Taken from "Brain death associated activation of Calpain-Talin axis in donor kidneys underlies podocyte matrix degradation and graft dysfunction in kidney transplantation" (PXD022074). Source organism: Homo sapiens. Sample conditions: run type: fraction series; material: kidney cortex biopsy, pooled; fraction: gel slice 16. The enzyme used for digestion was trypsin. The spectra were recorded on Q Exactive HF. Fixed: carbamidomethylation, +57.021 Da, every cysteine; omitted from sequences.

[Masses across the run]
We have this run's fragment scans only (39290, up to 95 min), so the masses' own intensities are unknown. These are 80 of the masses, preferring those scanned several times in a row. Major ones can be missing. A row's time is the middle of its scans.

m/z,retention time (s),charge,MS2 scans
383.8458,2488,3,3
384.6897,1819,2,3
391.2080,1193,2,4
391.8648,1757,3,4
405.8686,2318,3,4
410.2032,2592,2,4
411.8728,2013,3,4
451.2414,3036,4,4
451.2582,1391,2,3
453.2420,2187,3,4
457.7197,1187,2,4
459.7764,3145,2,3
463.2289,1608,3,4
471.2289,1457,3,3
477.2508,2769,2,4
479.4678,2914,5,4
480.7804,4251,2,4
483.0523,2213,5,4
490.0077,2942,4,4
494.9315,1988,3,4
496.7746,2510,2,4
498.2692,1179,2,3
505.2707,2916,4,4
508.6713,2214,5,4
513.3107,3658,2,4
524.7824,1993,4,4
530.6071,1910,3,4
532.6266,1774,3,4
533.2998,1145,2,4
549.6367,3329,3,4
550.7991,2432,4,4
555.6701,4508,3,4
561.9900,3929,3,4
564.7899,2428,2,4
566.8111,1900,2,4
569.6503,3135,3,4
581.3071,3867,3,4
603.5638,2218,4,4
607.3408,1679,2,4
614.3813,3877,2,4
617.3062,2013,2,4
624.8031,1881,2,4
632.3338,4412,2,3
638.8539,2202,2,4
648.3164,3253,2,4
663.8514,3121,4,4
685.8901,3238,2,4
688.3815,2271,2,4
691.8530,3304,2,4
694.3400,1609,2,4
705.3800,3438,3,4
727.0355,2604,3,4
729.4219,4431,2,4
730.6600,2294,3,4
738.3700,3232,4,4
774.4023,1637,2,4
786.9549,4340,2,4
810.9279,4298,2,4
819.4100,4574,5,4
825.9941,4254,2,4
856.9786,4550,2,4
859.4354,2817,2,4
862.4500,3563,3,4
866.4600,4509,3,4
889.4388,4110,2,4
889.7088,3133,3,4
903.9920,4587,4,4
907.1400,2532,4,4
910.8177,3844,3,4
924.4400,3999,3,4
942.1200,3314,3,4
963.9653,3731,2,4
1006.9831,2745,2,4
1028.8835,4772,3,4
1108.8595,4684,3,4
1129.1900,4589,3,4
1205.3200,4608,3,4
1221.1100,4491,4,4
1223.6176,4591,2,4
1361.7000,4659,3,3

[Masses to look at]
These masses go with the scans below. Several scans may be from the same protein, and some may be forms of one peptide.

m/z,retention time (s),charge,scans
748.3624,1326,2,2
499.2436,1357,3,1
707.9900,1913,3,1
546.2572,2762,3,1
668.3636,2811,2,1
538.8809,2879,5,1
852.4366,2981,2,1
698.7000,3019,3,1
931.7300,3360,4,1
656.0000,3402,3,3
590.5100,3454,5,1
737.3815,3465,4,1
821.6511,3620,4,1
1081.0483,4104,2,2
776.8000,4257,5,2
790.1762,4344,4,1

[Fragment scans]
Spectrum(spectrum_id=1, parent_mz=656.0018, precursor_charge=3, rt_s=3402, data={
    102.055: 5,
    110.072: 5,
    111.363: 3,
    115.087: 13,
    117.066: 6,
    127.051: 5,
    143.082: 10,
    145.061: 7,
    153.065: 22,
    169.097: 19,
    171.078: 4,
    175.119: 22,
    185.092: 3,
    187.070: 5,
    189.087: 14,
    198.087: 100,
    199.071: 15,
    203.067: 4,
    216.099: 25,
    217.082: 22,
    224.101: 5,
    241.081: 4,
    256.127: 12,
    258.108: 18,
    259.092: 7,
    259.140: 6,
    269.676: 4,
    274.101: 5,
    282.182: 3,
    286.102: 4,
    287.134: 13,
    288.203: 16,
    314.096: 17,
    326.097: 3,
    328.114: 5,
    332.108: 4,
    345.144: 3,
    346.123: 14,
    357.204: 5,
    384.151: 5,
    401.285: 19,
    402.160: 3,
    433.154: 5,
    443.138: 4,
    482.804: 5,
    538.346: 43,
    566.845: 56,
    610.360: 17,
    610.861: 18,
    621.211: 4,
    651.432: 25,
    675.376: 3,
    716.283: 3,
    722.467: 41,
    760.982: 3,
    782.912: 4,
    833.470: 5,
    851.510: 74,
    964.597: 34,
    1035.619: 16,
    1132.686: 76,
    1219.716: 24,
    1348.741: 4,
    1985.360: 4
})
Annotation: y1 +R at 175.119, y2 +L at 288.203, y3 +L at 401.285, y4 +H at 538.346, y4^2 at 269.676, y5 +I at 651.432, y6 +A at 722.467, y7 +E at 851.510, y8 +I at 964.597, y8^2 at 482.804, y9 +A at 1035.619, y10 +P at 1132.686, y10^2 at 566.845, y11 +S at 1219.716, y11^2 at 610.360, y12 +E at 1348.741, y14^2 +SE at 782.912, b2 +GS at 145.061, b3 +A at 216.099, b4 +A at 287.134, b5 +D at 402.160, b2-H2O at 127.051, b3-H2O at 198.087, b5-H2O at 384.151, a2 at 117.066, a4 at 259.140, int AA-CO at 115.087, int AA at 143.082, int PA at 169.097, int SP at 185.092, int AD at 187.070, int SE-CO at 189.087, int SE-H2O at 199.071, int DS at 203.067, int SE at 217.082, int EE-H2O at 241.081, int SPA at 256.127, int AAD at 258.108, int EE at 259.092, int ADS at 274.101, int PAI at 282.182, int DSE-H2O at 314.096, int SEE-H2O at 328.114, int DSE at 332.108, int SEE at 346.123, int SEES at 433.154, E immonium at 102.055, H immonium at 110.072, y11^2 iso1 at 610.861
Best hit: GSAADSEESPAIEAIHLLR
Confidence: 99%
Protein: Delta-aminolevulinic acid dehydratase (ALAD, P13716)

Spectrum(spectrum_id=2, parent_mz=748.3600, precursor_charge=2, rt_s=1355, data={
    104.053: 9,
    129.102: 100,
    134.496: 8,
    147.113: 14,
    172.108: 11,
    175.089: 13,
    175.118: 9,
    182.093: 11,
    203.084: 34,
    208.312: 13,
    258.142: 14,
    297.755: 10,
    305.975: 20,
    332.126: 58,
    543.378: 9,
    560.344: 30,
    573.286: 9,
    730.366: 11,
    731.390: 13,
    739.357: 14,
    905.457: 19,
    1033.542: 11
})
Annotation: y1 +K at 147.113, y5 at 560.344, y8 +TED at 905.457, y9 +K at 1033.542, b2 +MA at 203.084, b3 +E at 332.126, y1-H2O at 129.102, y2-H2O at 258.142, a2 at 175.089, prec-H2O^2 at 739.357, M immonium at 104.053
Best hit: MAEMKTEDGKVEK
Confidence: 99%
Protein: Vacuolar protein sorting-associated protein 26A (VPS26A, O75436)

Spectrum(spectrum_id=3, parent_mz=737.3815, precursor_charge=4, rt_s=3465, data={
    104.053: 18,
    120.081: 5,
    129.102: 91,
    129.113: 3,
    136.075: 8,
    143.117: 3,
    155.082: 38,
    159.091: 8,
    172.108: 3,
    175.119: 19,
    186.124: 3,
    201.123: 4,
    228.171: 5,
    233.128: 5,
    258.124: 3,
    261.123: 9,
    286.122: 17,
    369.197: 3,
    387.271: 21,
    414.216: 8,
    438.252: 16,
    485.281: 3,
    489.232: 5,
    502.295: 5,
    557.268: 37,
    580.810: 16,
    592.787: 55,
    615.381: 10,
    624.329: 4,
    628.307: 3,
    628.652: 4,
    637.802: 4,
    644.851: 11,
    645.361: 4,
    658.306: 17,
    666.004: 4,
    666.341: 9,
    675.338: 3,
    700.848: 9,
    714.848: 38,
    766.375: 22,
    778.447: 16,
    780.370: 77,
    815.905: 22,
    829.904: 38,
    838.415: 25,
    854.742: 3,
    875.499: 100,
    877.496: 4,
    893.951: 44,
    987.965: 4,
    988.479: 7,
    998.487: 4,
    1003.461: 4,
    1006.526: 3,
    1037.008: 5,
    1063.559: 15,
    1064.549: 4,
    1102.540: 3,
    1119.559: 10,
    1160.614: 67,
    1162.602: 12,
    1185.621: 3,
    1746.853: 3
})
Annotation: y1 +R at 175.119, y3 +IV at 387.271, y4 +D at 502.295, y5 +L at 615.381, y6 +Y at 778.447, y7 +P at 875.499, y7^2 at 438.252, y9 +GM at 1063.559, y10 +P at 1160.614, y10^2 at 580.810, y11^2 +K at 644.851, b5 at 557.268, b11^2 at 592.787, b12^2 +M at 658.306, b13^2 +L at 714.848, b14^2 +M at 780.370, b15^2 +V at 829.904, b16^2 +K at 893.951, b17^3 +P at 628.652, a2 at 143.117, int PG at 155.082, int VK at 228.171, int PY-CO at 233.128, int PY at 261.123, int PGM at 286.122, int KPGM at 414.216, int PYLD at 489.232, M immonium at 104.053, R immonium at 129.113, Y immonium at 136.075
Best hit: AVDRDVREGADMLMVKPGMPYLDIVR
Confidence: 99%
Protein: Delta-aminolevulinic acid dehydratase (ALAD, P13716)

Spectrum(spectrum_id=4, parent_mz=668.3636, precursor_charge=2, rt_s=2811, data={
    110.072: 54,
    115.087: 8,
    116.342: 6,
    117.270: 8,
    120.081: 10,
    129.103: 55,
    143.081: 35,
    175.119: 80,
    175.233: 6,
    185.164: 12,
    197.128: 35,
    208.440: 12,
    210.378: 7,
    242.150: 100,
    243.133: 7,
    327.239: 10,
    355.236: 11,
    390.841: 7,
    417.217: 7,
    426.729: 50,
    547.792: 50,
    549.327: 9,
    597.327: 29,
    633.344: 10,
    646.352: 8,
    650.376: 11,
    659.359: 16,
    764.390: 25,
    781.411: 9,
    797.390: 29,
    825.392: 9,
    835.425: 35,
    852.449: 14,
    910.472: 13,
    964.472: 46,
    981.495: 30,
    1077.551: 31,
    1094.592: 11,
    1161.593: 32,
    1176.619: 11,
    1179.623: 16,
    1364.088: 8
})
Annotation: y1 +R at 175.119, y4 +AFR at 549.327, y5 +T at 650.376, y6 +M at 781.411, y7 +A at 852.449, y7^2 at 426.729, y8 +E at 981.495, y9 +L at 1094.592, y9^2 at 547.792, y10^2 +V at 597.327, b2 +AA at 143.081, b3 +V at 242.150, b4 +L at 355.236, b11 at 1161.593, y5-NH3 at 633.344, y6-NH3 at 764.390, y7-NH3 at 835.425, y8-NH3 at 964.472, y9-NH3 at 1077.551, y10-NH3 at 1176.619, a2 at 115.087, a4 at 327.239, prec-H2O^2 at 659.359, int LE at 243.133, F immonium at 120.081
Best hit: AAVLEAMTAFRR
Confidence: 99%
Protein: Delta-aminolevulinic acid dehydratase (ALAD, P13716)

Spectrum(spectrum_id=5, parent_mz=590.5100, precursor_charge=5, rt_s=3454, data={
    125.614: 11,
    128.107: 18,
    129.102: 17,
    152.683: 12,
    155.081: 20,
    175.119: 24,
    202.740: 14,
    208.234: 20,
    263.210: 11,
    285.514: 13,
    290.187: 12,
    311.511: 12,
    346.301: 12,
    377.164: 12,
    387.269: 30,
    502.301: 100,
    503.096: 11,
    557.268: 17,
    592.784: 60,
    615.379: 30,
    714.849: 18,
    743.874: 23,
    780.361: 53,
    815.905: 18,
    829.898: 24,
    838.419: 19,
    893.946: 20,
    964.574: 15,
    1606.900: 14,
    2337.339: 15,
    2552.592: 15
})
Annotation: y1 +R at 175.119, y3 +IV at 387.269, y4 +D at 502.301, y5 +L at 615.379, b5 at 557.268, b11^2 at 592.784, b13^2 +ML at 714.849, b14^2 +M at 780.361, b15^2 +V at 829.898, b16^2 +K at 893.946, int PG at 155.081
Best hit: AVDRDVREGADMLMVKPGMPYLDIVR as its M+2 isotope
Confidence: 90%
Protein: Delta-aminolevulinic acid dehydratase (ALAD, P13716)

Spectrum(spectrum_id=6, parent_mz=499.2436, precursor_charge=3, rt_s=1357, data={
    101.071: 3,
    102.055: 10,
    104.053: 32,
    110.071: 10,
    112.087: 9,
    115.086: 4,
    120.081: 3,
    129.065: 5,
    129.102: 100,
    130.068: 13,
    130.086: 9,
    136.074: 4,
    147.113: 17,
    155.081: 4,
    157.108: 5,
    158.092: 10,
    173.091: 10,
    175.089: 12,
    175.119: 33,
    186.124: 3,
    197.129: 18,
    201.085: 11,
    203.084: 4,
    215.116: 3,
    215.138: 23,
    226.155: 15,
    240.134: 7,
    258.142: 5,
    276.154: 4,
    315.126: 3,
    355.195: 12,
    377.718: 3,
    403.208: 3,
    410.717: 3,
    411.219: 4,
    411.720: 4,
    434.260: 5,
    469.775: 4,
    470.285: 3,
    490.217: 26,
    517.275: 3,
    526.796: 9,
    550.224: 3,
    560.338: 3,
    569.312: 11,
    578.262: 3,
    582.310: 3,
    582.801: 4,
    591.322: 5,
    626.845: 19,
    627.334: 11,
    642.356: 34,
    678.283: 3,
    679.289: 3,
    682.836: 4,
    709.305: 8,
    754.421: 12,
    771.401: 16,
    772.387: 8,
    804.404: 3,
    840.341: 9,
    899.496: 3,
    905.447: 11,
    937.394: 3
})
Same neutral mass as scan 2, at another charge and at about the same time. Recurring here: that scan's b2, y1, y5 and y8.
Annotation: y1 +K at 147.113, y2 +E at 276.154, y5 +GKV at 560.338, y7 +ED at 804.404, y8 +T at 905.447, y9^2 +K at 517.275, y10^2 +M at 582.801, y12^2 +AE at 682.836, b2 +MA at 203.084, y1-H2O at 129.102, y1-NH3 at 130.086, y2-H2O at 258.142, y2-NH3^2 at 130.068, a2 at 175.089, E immonium at 102.055, M immonium at 104.053
Best hit: MAEMKTEDGKVEK
Confidence: 99%
Protein: Vacuolar protein sorting-associated protein 26A (VPS26A, O75436)

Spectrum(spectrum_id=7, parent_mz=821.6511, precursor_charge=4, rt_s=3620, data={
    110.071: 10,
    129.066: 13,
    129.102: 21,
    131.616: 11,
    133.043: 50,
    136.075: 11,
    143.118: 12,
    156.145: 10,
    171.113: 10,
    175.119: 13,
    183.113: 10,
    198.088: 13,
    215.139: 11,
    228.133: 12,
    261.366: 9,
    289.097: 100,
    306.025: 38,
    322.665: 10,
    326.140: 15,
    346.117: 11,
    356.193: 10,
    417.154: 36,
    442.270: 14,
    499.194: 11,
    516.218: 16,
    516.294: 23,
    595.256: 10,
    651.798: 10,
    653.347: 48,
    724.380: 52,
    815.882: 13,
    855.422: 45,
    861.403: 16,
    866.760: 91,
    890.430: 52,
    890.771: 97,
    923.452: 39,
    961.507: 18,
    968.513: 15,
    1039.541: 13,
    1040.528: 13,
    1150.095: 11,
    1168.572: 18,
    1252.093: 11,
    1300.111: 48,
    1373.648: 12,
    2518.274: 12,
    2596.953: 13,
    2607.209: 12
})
Annotation: y1 +R at 175.119, y5 at 516.294, y6 +H at 653.347, y7 +A at 724.380, y8 +M at 855.422, y9 +L at 968.513, y10 +A at 1039.541, y11 +E at 1168.572, y18^2 at 961.507, y21^2 +MMD at 1150.095, y24^3 +PSD at 866.760, y25^3 +A at 890.430, b2 +AG at 129.066, b3 +C at 289.097, b4 +Q at 417.154, b5 +V at 516.218, b26^3 at 923.452, b5-NH3 at 499.194, int VA-CO at 143.118, int VA at 171.113, int QV at 228.133, int GCQ at 346.117, H immonium at 110.071, C(cam) immonium at 133.043, y25^3 iso1 at 890.771
Best hit: AGCQVVAPSDMMDGRVEAIKEALMAHGLGNR
Confidence: 99%
Protein: Delta-aminolevulinic acid dehydratase (ALAD, P13716)

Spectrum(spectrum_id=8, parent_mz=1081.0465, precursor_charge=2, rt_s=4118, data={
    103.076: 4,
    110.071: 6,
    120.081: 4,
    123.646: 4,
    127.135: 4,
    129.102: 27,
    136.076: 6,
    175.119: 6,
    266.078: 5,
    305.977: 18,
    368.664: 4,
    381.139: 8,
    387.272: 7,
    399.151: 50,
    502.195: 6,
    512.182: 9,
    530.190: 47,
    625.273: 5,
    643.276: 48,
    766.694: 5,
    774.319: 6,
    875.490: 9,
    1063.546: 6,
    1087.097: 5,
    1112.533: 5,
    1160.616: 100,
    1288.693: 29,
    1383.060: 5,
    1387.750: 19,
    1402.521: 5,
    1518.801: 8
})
Compared with scan 3, the neutral mass is about 785.42 Da lighter. Shared peaks include scan 3's y1, y3, y7, y9 and y10.
Annotation: y1 +R at 175.119, y3 +IV at 387.272, y7 at 875.490, y9 +GM at 1063.546, y10 +P at 1160.616, y11 +K at 1288.693, y12 +V at 1387.750, y13 +M at 1518.801, b4 at 399.151, b5 +M at 530.190, b6 +L at 643.276, b7 +M at 774.319, b4-H2O at 381.139, b5-H2O at 512.182, b6-H2O at 625.273, a5 at 502.195, Y immonium at 136.076
Best hit: [Delta:H(2)C(2)]-EGADMLMVKPGMPYLDIVR
Confidence: 90%
Protein: Delta-aminolevulinic acid dehydratase (ALAD, P13716)

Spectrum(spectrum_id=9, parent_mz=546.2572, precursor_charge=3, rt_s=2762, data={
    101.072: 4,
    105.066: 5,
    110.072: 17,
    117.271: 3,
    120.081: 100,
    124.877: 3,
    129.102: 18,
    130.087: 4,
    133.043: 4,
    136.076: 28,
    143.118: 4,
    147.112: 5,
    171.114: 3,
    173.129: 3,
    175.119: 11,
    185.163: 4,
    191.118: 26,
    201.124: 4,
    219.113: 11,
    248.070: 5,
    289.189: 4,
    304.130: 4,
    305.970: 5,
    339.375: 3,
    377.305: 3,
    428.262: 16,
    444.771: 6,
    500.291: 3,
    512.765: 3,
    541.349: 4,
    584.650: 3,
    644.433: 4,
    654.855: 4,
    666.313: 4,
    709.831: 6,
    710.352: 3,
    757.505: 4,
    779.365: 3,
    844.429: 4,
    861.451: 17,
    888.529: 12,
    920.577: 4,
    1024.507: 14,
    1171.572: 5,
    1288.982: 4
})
Annotation: y1 +K at 147.112, y3 +AA at 289.189, y8 at 861.451, y9 +Y at 1024.507, y9^2 at 512.765, y10 +F at 1171.572, y11^2 +C at 666.313, y12^2 +S at 709.831, b2 +FA at 219.113, y1-H2O at 129.102, y1-NH3 at 130.087, y2-NH3 at 201.124, y8-NH3 at 844.429, a2 at 191.118, int SC at 248.070, F immonium at 120.081, C(cam) immonium at 133.043, Y immonium at 136.076
Best hit: FASCFYGPFRDAAK
Confidence: 99%
Protein: Delta-aminolevulinic acid dehydratase (ALAD, P13716)

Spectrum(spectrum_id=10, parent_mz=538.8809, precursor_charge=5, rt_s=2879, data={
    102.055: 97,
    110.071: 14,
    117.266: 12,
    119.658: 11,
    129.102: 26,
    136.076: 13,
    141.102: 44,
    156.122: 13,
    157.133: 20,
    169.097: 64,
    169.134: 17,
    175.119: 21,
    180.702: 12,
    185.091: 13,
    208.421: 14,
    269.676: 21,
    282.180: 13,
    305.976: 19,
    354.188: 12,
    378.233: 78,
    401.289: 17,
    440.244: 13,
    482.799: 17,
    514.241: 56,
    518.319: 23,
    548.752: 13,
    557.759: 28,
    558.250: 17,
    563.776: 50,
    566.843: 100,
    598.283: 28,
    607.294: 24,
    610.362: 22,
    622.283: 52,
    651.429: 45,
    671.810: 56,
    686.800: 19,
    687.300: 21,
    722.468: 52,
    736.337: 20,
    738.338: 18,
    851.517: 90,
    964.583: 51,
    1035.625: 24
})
Against scan 1, the neutral mass is about 724.38 Da heavier. Recurring here: that scan's y5, y6, y7, y8, y8^2, y9, y10^2 and y11^2.
Annotation: y1 +R at 175.119, y3 +LL at 401.289, y4^2 +H at 269.676, y5 +I at 651.429, y6 +A at 722.468, y7 +E at 851.517, y8 +I at 964.583, y8^2 at 482.799, y9 +A at 1035.625, y9^2 at 518.319, y10^2 +P at 566.843, y10^3 at 378.233, y11^2 +S at 610.362, b4 at 440.244, b11^2 at 563.776, b12^2 +S at 607.294, b13^2 +E at 671.810, b14^2 +E at 736.337, b12-H2O^2 at 598.283, a2 at 169.134, int PA-CO at 141.102, int PA at 169.097, int SP at 185.091, int PAI at 282.180, E immonium at 102.055, H immonium at 110.071
Best hit: VPKDERGSAADSEESPAIEAIHLLR
Confidence: 99%
Protein: Delta-aminolevulinic acid dehydratase (ALAD, P13716)

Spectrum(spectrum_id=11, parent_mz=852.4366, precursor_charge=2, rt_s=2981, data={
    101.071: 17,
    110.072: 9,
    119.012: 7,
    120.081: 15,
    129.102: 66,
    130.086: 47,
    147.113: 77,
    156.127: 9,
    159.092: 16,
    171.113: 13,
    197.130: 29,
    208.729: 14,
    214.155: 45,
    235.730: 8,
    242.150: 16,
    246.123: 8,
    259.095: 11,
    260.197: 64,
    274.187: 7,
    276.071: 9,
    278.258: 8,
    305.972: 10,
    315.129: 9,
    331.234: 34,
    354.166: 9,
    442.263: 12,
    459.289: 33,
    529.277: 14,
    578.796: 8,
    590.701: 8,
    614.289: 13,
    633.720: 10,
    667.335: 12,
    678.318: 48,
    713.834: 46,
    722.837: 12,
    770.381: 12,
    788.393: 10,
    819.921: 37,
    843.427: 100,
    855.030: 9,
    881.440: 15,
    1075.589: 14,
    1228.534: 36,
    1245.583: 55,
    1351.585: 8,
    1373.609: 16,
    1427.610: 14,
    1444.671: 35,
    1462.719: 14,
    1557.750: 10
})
Annotation: y1 +K at 147.113, y2 +L at 260.197, y3 +A at 331.234, y4 +Q at 459.289, y9 at 1075.589, y11^2 +EE at 667.335, y12 +E at 1462.719, y13^2 +L at 788.393, b2 +QL at 242.150, b10 at 1245.583, b12 +QA at 1444.671, b12^2 at 722.837, b13 +L at 1557.750, y1-H2O at 129.102, y1-NH3 at 130.086, y4-NH3 at 442.263, b3-NH3 at 354.166, b7-NH3 at 881.440, b10-NH3 at 1228.534, b10-H2O^2 at 614.289, b11-H2O^2 at 678.318, b12-H2O^2 at 713.834, b13-H2O^2 at 770.381, a1 at 101.071, a2 at 214.155, prec-H2O^2 at 843.427, int DQA at 315.129
Best hit: QLEEELRTMDQALK
Confidence: 99%
Protein: Isoform 2 of Tropomyosin beta chain (TPM2, P07951-2) (or a close relative)

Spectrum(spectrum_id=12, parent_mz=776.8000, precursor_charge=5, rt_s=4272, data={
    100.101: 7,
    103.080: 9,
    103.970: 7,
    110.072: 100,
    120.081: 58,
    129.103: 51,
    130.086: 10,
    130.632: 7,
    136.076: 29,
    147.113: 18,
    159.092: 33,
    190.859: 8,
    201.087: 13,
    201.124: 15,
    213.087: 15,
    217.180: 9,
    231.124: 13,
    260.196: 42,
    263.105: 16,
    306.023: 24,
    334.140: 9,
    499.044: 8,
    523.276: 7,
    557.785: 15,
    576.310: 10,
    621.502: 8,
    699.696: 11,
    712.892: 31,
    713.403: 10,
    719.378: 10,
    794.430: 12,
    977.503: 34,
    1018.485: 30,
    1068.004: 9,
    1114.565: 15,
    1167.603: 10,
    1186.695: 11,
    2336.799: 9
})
Annotation: y1 +K at 147.113, y2 +L at 260.196, y10 at 977.503, y11 +H at 1114.565, y11^2 at 557.785, y19^2 at 1018.485, y1-H2O at 129.103, y1-NH3 at 130.086, y5-NH3 at 576.310, b6-H2O at 719.378, b13-H2O^2 at 712.892, b14-H2O^2 at 794.430, a2 at 201.124, int PD at 213.087, int GEF at 334.140, H immonium at 110.072, F immonium at 120.081, Y immonium at 136.076, W immonium at 159.092
Best hit: EVKDKHPDLPLAVYHVSGEFAMLWHGAQAGAFDLK as its M+3 isotope
Confidence: 60%
Protein: Delta-aminolevulinic acid dehydratase (ALAD, P13716), if the peptide is right

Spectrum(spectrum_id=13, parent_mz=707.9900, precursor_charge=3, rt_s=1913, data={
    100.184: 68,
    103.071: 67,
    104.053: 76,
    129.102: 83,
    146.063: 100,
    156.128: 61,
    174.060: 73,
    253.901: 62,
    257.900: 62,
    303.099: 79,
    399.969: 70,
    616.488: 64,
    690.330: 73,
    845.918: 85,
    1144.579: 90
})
Annotation: y10 at 1144.579, y15^2 at 845.918, b1 +[Acetyl]-M at 174.060, b2 +E at 303.099, a1 at 146.063, M immonium at 104.053
Best hit: [Acetyl]-MEESDSEKTTEKENLGPR
Confidence: 60%
Protein: Ras-related GTP-binding protein B (RRAGB, Q5VZM2), if the peptide is right

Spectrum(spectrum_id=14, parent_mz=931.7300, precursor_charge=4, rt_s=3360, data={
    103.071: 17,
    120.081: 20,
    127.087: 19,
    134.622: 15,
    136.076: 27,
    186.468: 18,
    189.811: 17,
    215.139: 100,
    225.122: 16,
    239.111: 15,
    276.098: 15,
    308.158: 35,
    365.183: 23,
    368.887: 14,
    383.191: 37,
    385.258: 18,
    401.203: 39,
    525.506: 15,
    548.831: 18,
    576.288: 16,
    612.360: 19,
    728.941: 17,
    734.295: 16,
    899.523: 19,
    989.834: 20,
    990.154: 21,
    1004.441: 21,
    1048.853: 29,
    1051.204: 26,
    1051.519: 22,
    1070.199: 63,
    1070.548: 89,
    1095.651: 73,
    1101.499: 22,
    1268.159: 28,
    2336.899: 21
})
Annotation: y3 +PIR at 385.258, y8 at 899.523, y10 +PV at 1095.651, y12^2 +GA at 612.360, b4 at 401.203, b2-H2O at 225.122, b4-H2O at 383.191, a2 at 215.139, Y immonium at 136.076
Best hit: EITGIGPSTTTETETIAKYEIM[Oxidation]DGAPVKGESIPIR as its M+3 isotope
Confidence: 60%
Protein: Vacuolar protein sorting-associated protein 26A (VPS26A, O75436), if the peptide is right

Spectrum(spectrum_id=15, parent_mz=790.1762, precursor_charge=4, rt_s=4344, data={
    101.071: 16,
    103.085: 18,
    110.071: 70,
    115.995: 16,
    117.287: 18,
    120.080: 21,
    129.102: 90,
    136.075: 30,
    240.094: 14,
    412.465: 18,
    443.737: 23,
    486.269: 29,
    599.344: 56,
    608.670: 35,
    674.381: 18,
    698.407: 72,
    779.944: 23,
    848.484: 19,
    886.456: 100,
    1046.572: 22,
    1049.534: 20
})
Annotation: y6 at 674.381, y8 +PD at 886.456, y8^2 at 443.737, y9 +Y at 1049.534, b4 at 486.269, b5 +L at 599.344, b6 +V at 698.407, b13^2 at 779.944, b14^2 +H at 848.484, b15^3 +Q at 608.670, y1-H2O at 129.102, b18-NH3^2 at 1046.572, Q immonium at 101.071, H immonium at 110.071, Y immonium at 136.075
Best hit: RLTDLVKEYDLIVHQLATYPDVNNSIK
Confidence: 90%
Protein: Vacuolar protein sorting-associated protein 26A (VPS26A, O75436)

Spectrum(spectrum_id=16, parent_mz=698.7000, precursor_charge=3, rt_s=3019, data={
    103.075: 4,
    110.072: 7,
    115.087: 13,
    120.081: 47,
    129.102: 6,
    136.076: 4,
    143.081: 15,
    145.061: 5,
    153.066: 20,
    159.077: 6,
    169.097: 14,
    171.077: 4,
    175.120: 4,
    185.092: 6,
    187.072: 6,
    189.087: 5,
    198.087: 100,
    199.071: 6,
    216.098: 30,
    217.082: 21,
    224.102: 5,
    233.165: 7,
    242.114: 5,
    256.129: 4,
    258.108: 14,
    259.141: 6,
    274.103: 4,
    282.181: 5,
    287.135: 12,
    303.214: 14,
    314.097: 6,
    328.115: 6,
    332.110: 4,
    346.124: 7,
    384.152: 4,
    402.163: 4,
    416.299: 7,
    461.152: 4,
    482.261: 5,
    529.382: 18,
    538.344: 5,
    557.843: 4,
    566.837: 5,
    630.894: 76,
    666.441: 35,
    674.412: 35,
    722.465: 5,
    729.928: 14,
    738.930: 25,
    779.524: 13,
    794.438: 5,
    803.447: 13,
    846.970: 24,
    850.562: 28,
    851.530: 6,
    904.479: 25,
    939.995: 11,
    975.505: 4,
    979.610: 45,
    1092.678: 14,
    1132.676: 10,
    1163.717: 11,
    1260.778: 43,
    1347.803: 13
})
Relative to scan 1, the neutral mass is about 128.09 Da heavier. Shared peaks include scan 1's b2, b3, b4 and b5. Shifted by that mass: scan 1's y1 to 303.214 (y2 here), y2 to 416.299 (y3 here), y3 to 529.382 (y4 here), y4 to 666.441 (y5 here), y5 to 779.524 (y6 here).
Annotation: y2 +RK at 303.214, y3 +L at 416.299, y4 +L at 529.382, y5 +H at 666.441, y6 +I at 779.524, y7 +A at 850.562, y8 +E at 979.610, y9 +I at 1092.678, y10 +A at 1163.717, y11 +P at 1260.778, y11^2 at 630.894, y12 +S at 1347.803, y12^2 at 674.412, y13^2 +E at 738.930, y14^2 +E at 803.447, y15^2 +S at 846.970, y16^2 +D at 904.479, y17^2 +A at 939.995, b2 +GS at 145.061, b3 +A at 216.098, b4 +A at 287.135, b5 +D at 402.163, y1-H2O at 129.102, y13-H2O^2 at 729.928, y14-H2O^2 at 794.438, b3-H2O at 198.087, b5-H2O at 384.152, a4 at 259.141, int AA-CO at 115.087, int AA at 143.081, int SA at 159.077, int PA at 169.097, int SP at 185.092, int AD at 187.072, int SE-CO at 189.087, int SE-H2O at 199.071, int SE at 217.082, int SPA at 256.129, int AAD at 258.108, int ADS at 274.103, int PAI at 282.181, int DSE-H2O at 314.097, int SEE-H2O at 328.115, int DSE at 332.110, int SEE at 346.124, int DSEE at 461.152, int PAIEA at 482.261, H immonium at 110.072
Best hit: GSAADSEESPAIEAIHLLRK
Confidence: 99%
Protein: Delta-aminolevulinic acid dehydratase (ALAD, P13716)

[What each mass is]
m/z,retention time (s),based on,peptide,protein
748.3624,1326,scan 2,MAEMKTEDGKVEK,VPS26A
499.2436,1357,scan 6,MAEMKTEDGKVEK,VPS26A
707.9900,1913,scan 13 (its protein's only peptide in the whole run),[Acetyl]-MEESDSEKTTEKENLGPR (uncertain),"RRAGB, if the peptide is right (rests on one peptide)"
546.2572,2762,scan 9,FASCFYGPFRDAAK,ALAD
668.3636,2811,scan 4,AAVLEAMTAFRR,ALAD
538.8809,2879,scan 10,VPKDERGSAADSEESPAIEAIHLLR,ALAD
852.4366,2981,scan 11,QLEEELRTMDQALK,TPM2 (or a close relative)
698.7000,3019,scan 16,GSAADSEESPAIEAIHLLRK,ALAD
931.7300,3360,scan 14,EITGIGPSTTTETETIAKYEIM[Oxidation]DGAPVKGESIPIR as its M+3 isotope (uncertain),"VPS26A, if the peptide is right"
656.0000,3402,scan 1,GSAADSEESPAIEAIHLLR,ALAD
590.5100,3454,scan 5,AVDRDVREGADMLMVKPGMPYLDIVR as its M+2 isotope,ALAD
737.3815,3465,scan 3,AVDRDVREGADMLMVKPGMPYLDIVR,ALAD
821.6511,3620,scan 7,AGCQVVAPSDMMDGRVEAIKEALMAHGLGNR,ALAD
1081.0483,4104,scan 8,[Delta:H(2)C(2)]-EGADMLMVKPGMPYLDIVR,ALAD
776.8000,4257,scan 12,EVKDKHPDLPLAVYHVSGEFAMLWHGAQAGAFDLK as its M+3 isotope (uncertain),"ALAD, if the peptide is right"
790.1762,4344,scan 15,RLTDLVKEYDLIVHQLATYPDVNNSIK,VPS26A

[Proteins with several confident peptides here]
- Scans 1, 3, 4, 5, 7, 8, 9, 10 and 16: 8 peptides of Delta-aminolevulinic acid dehydratase (ALAD, P13716). These scans cover residues 85-110, 160-190, 200-213, 237-262 and 298-309 of its 330 residues. Scan 12 may belong here too.
- Scans 2, 6 and 15: 2 peptides of Vacuolar protein sorting-associated protein 26A (VPS26A, O75436). These scans cover residues 26-38 and 139-165 of its 327 residues. Scan 14 may belong here too.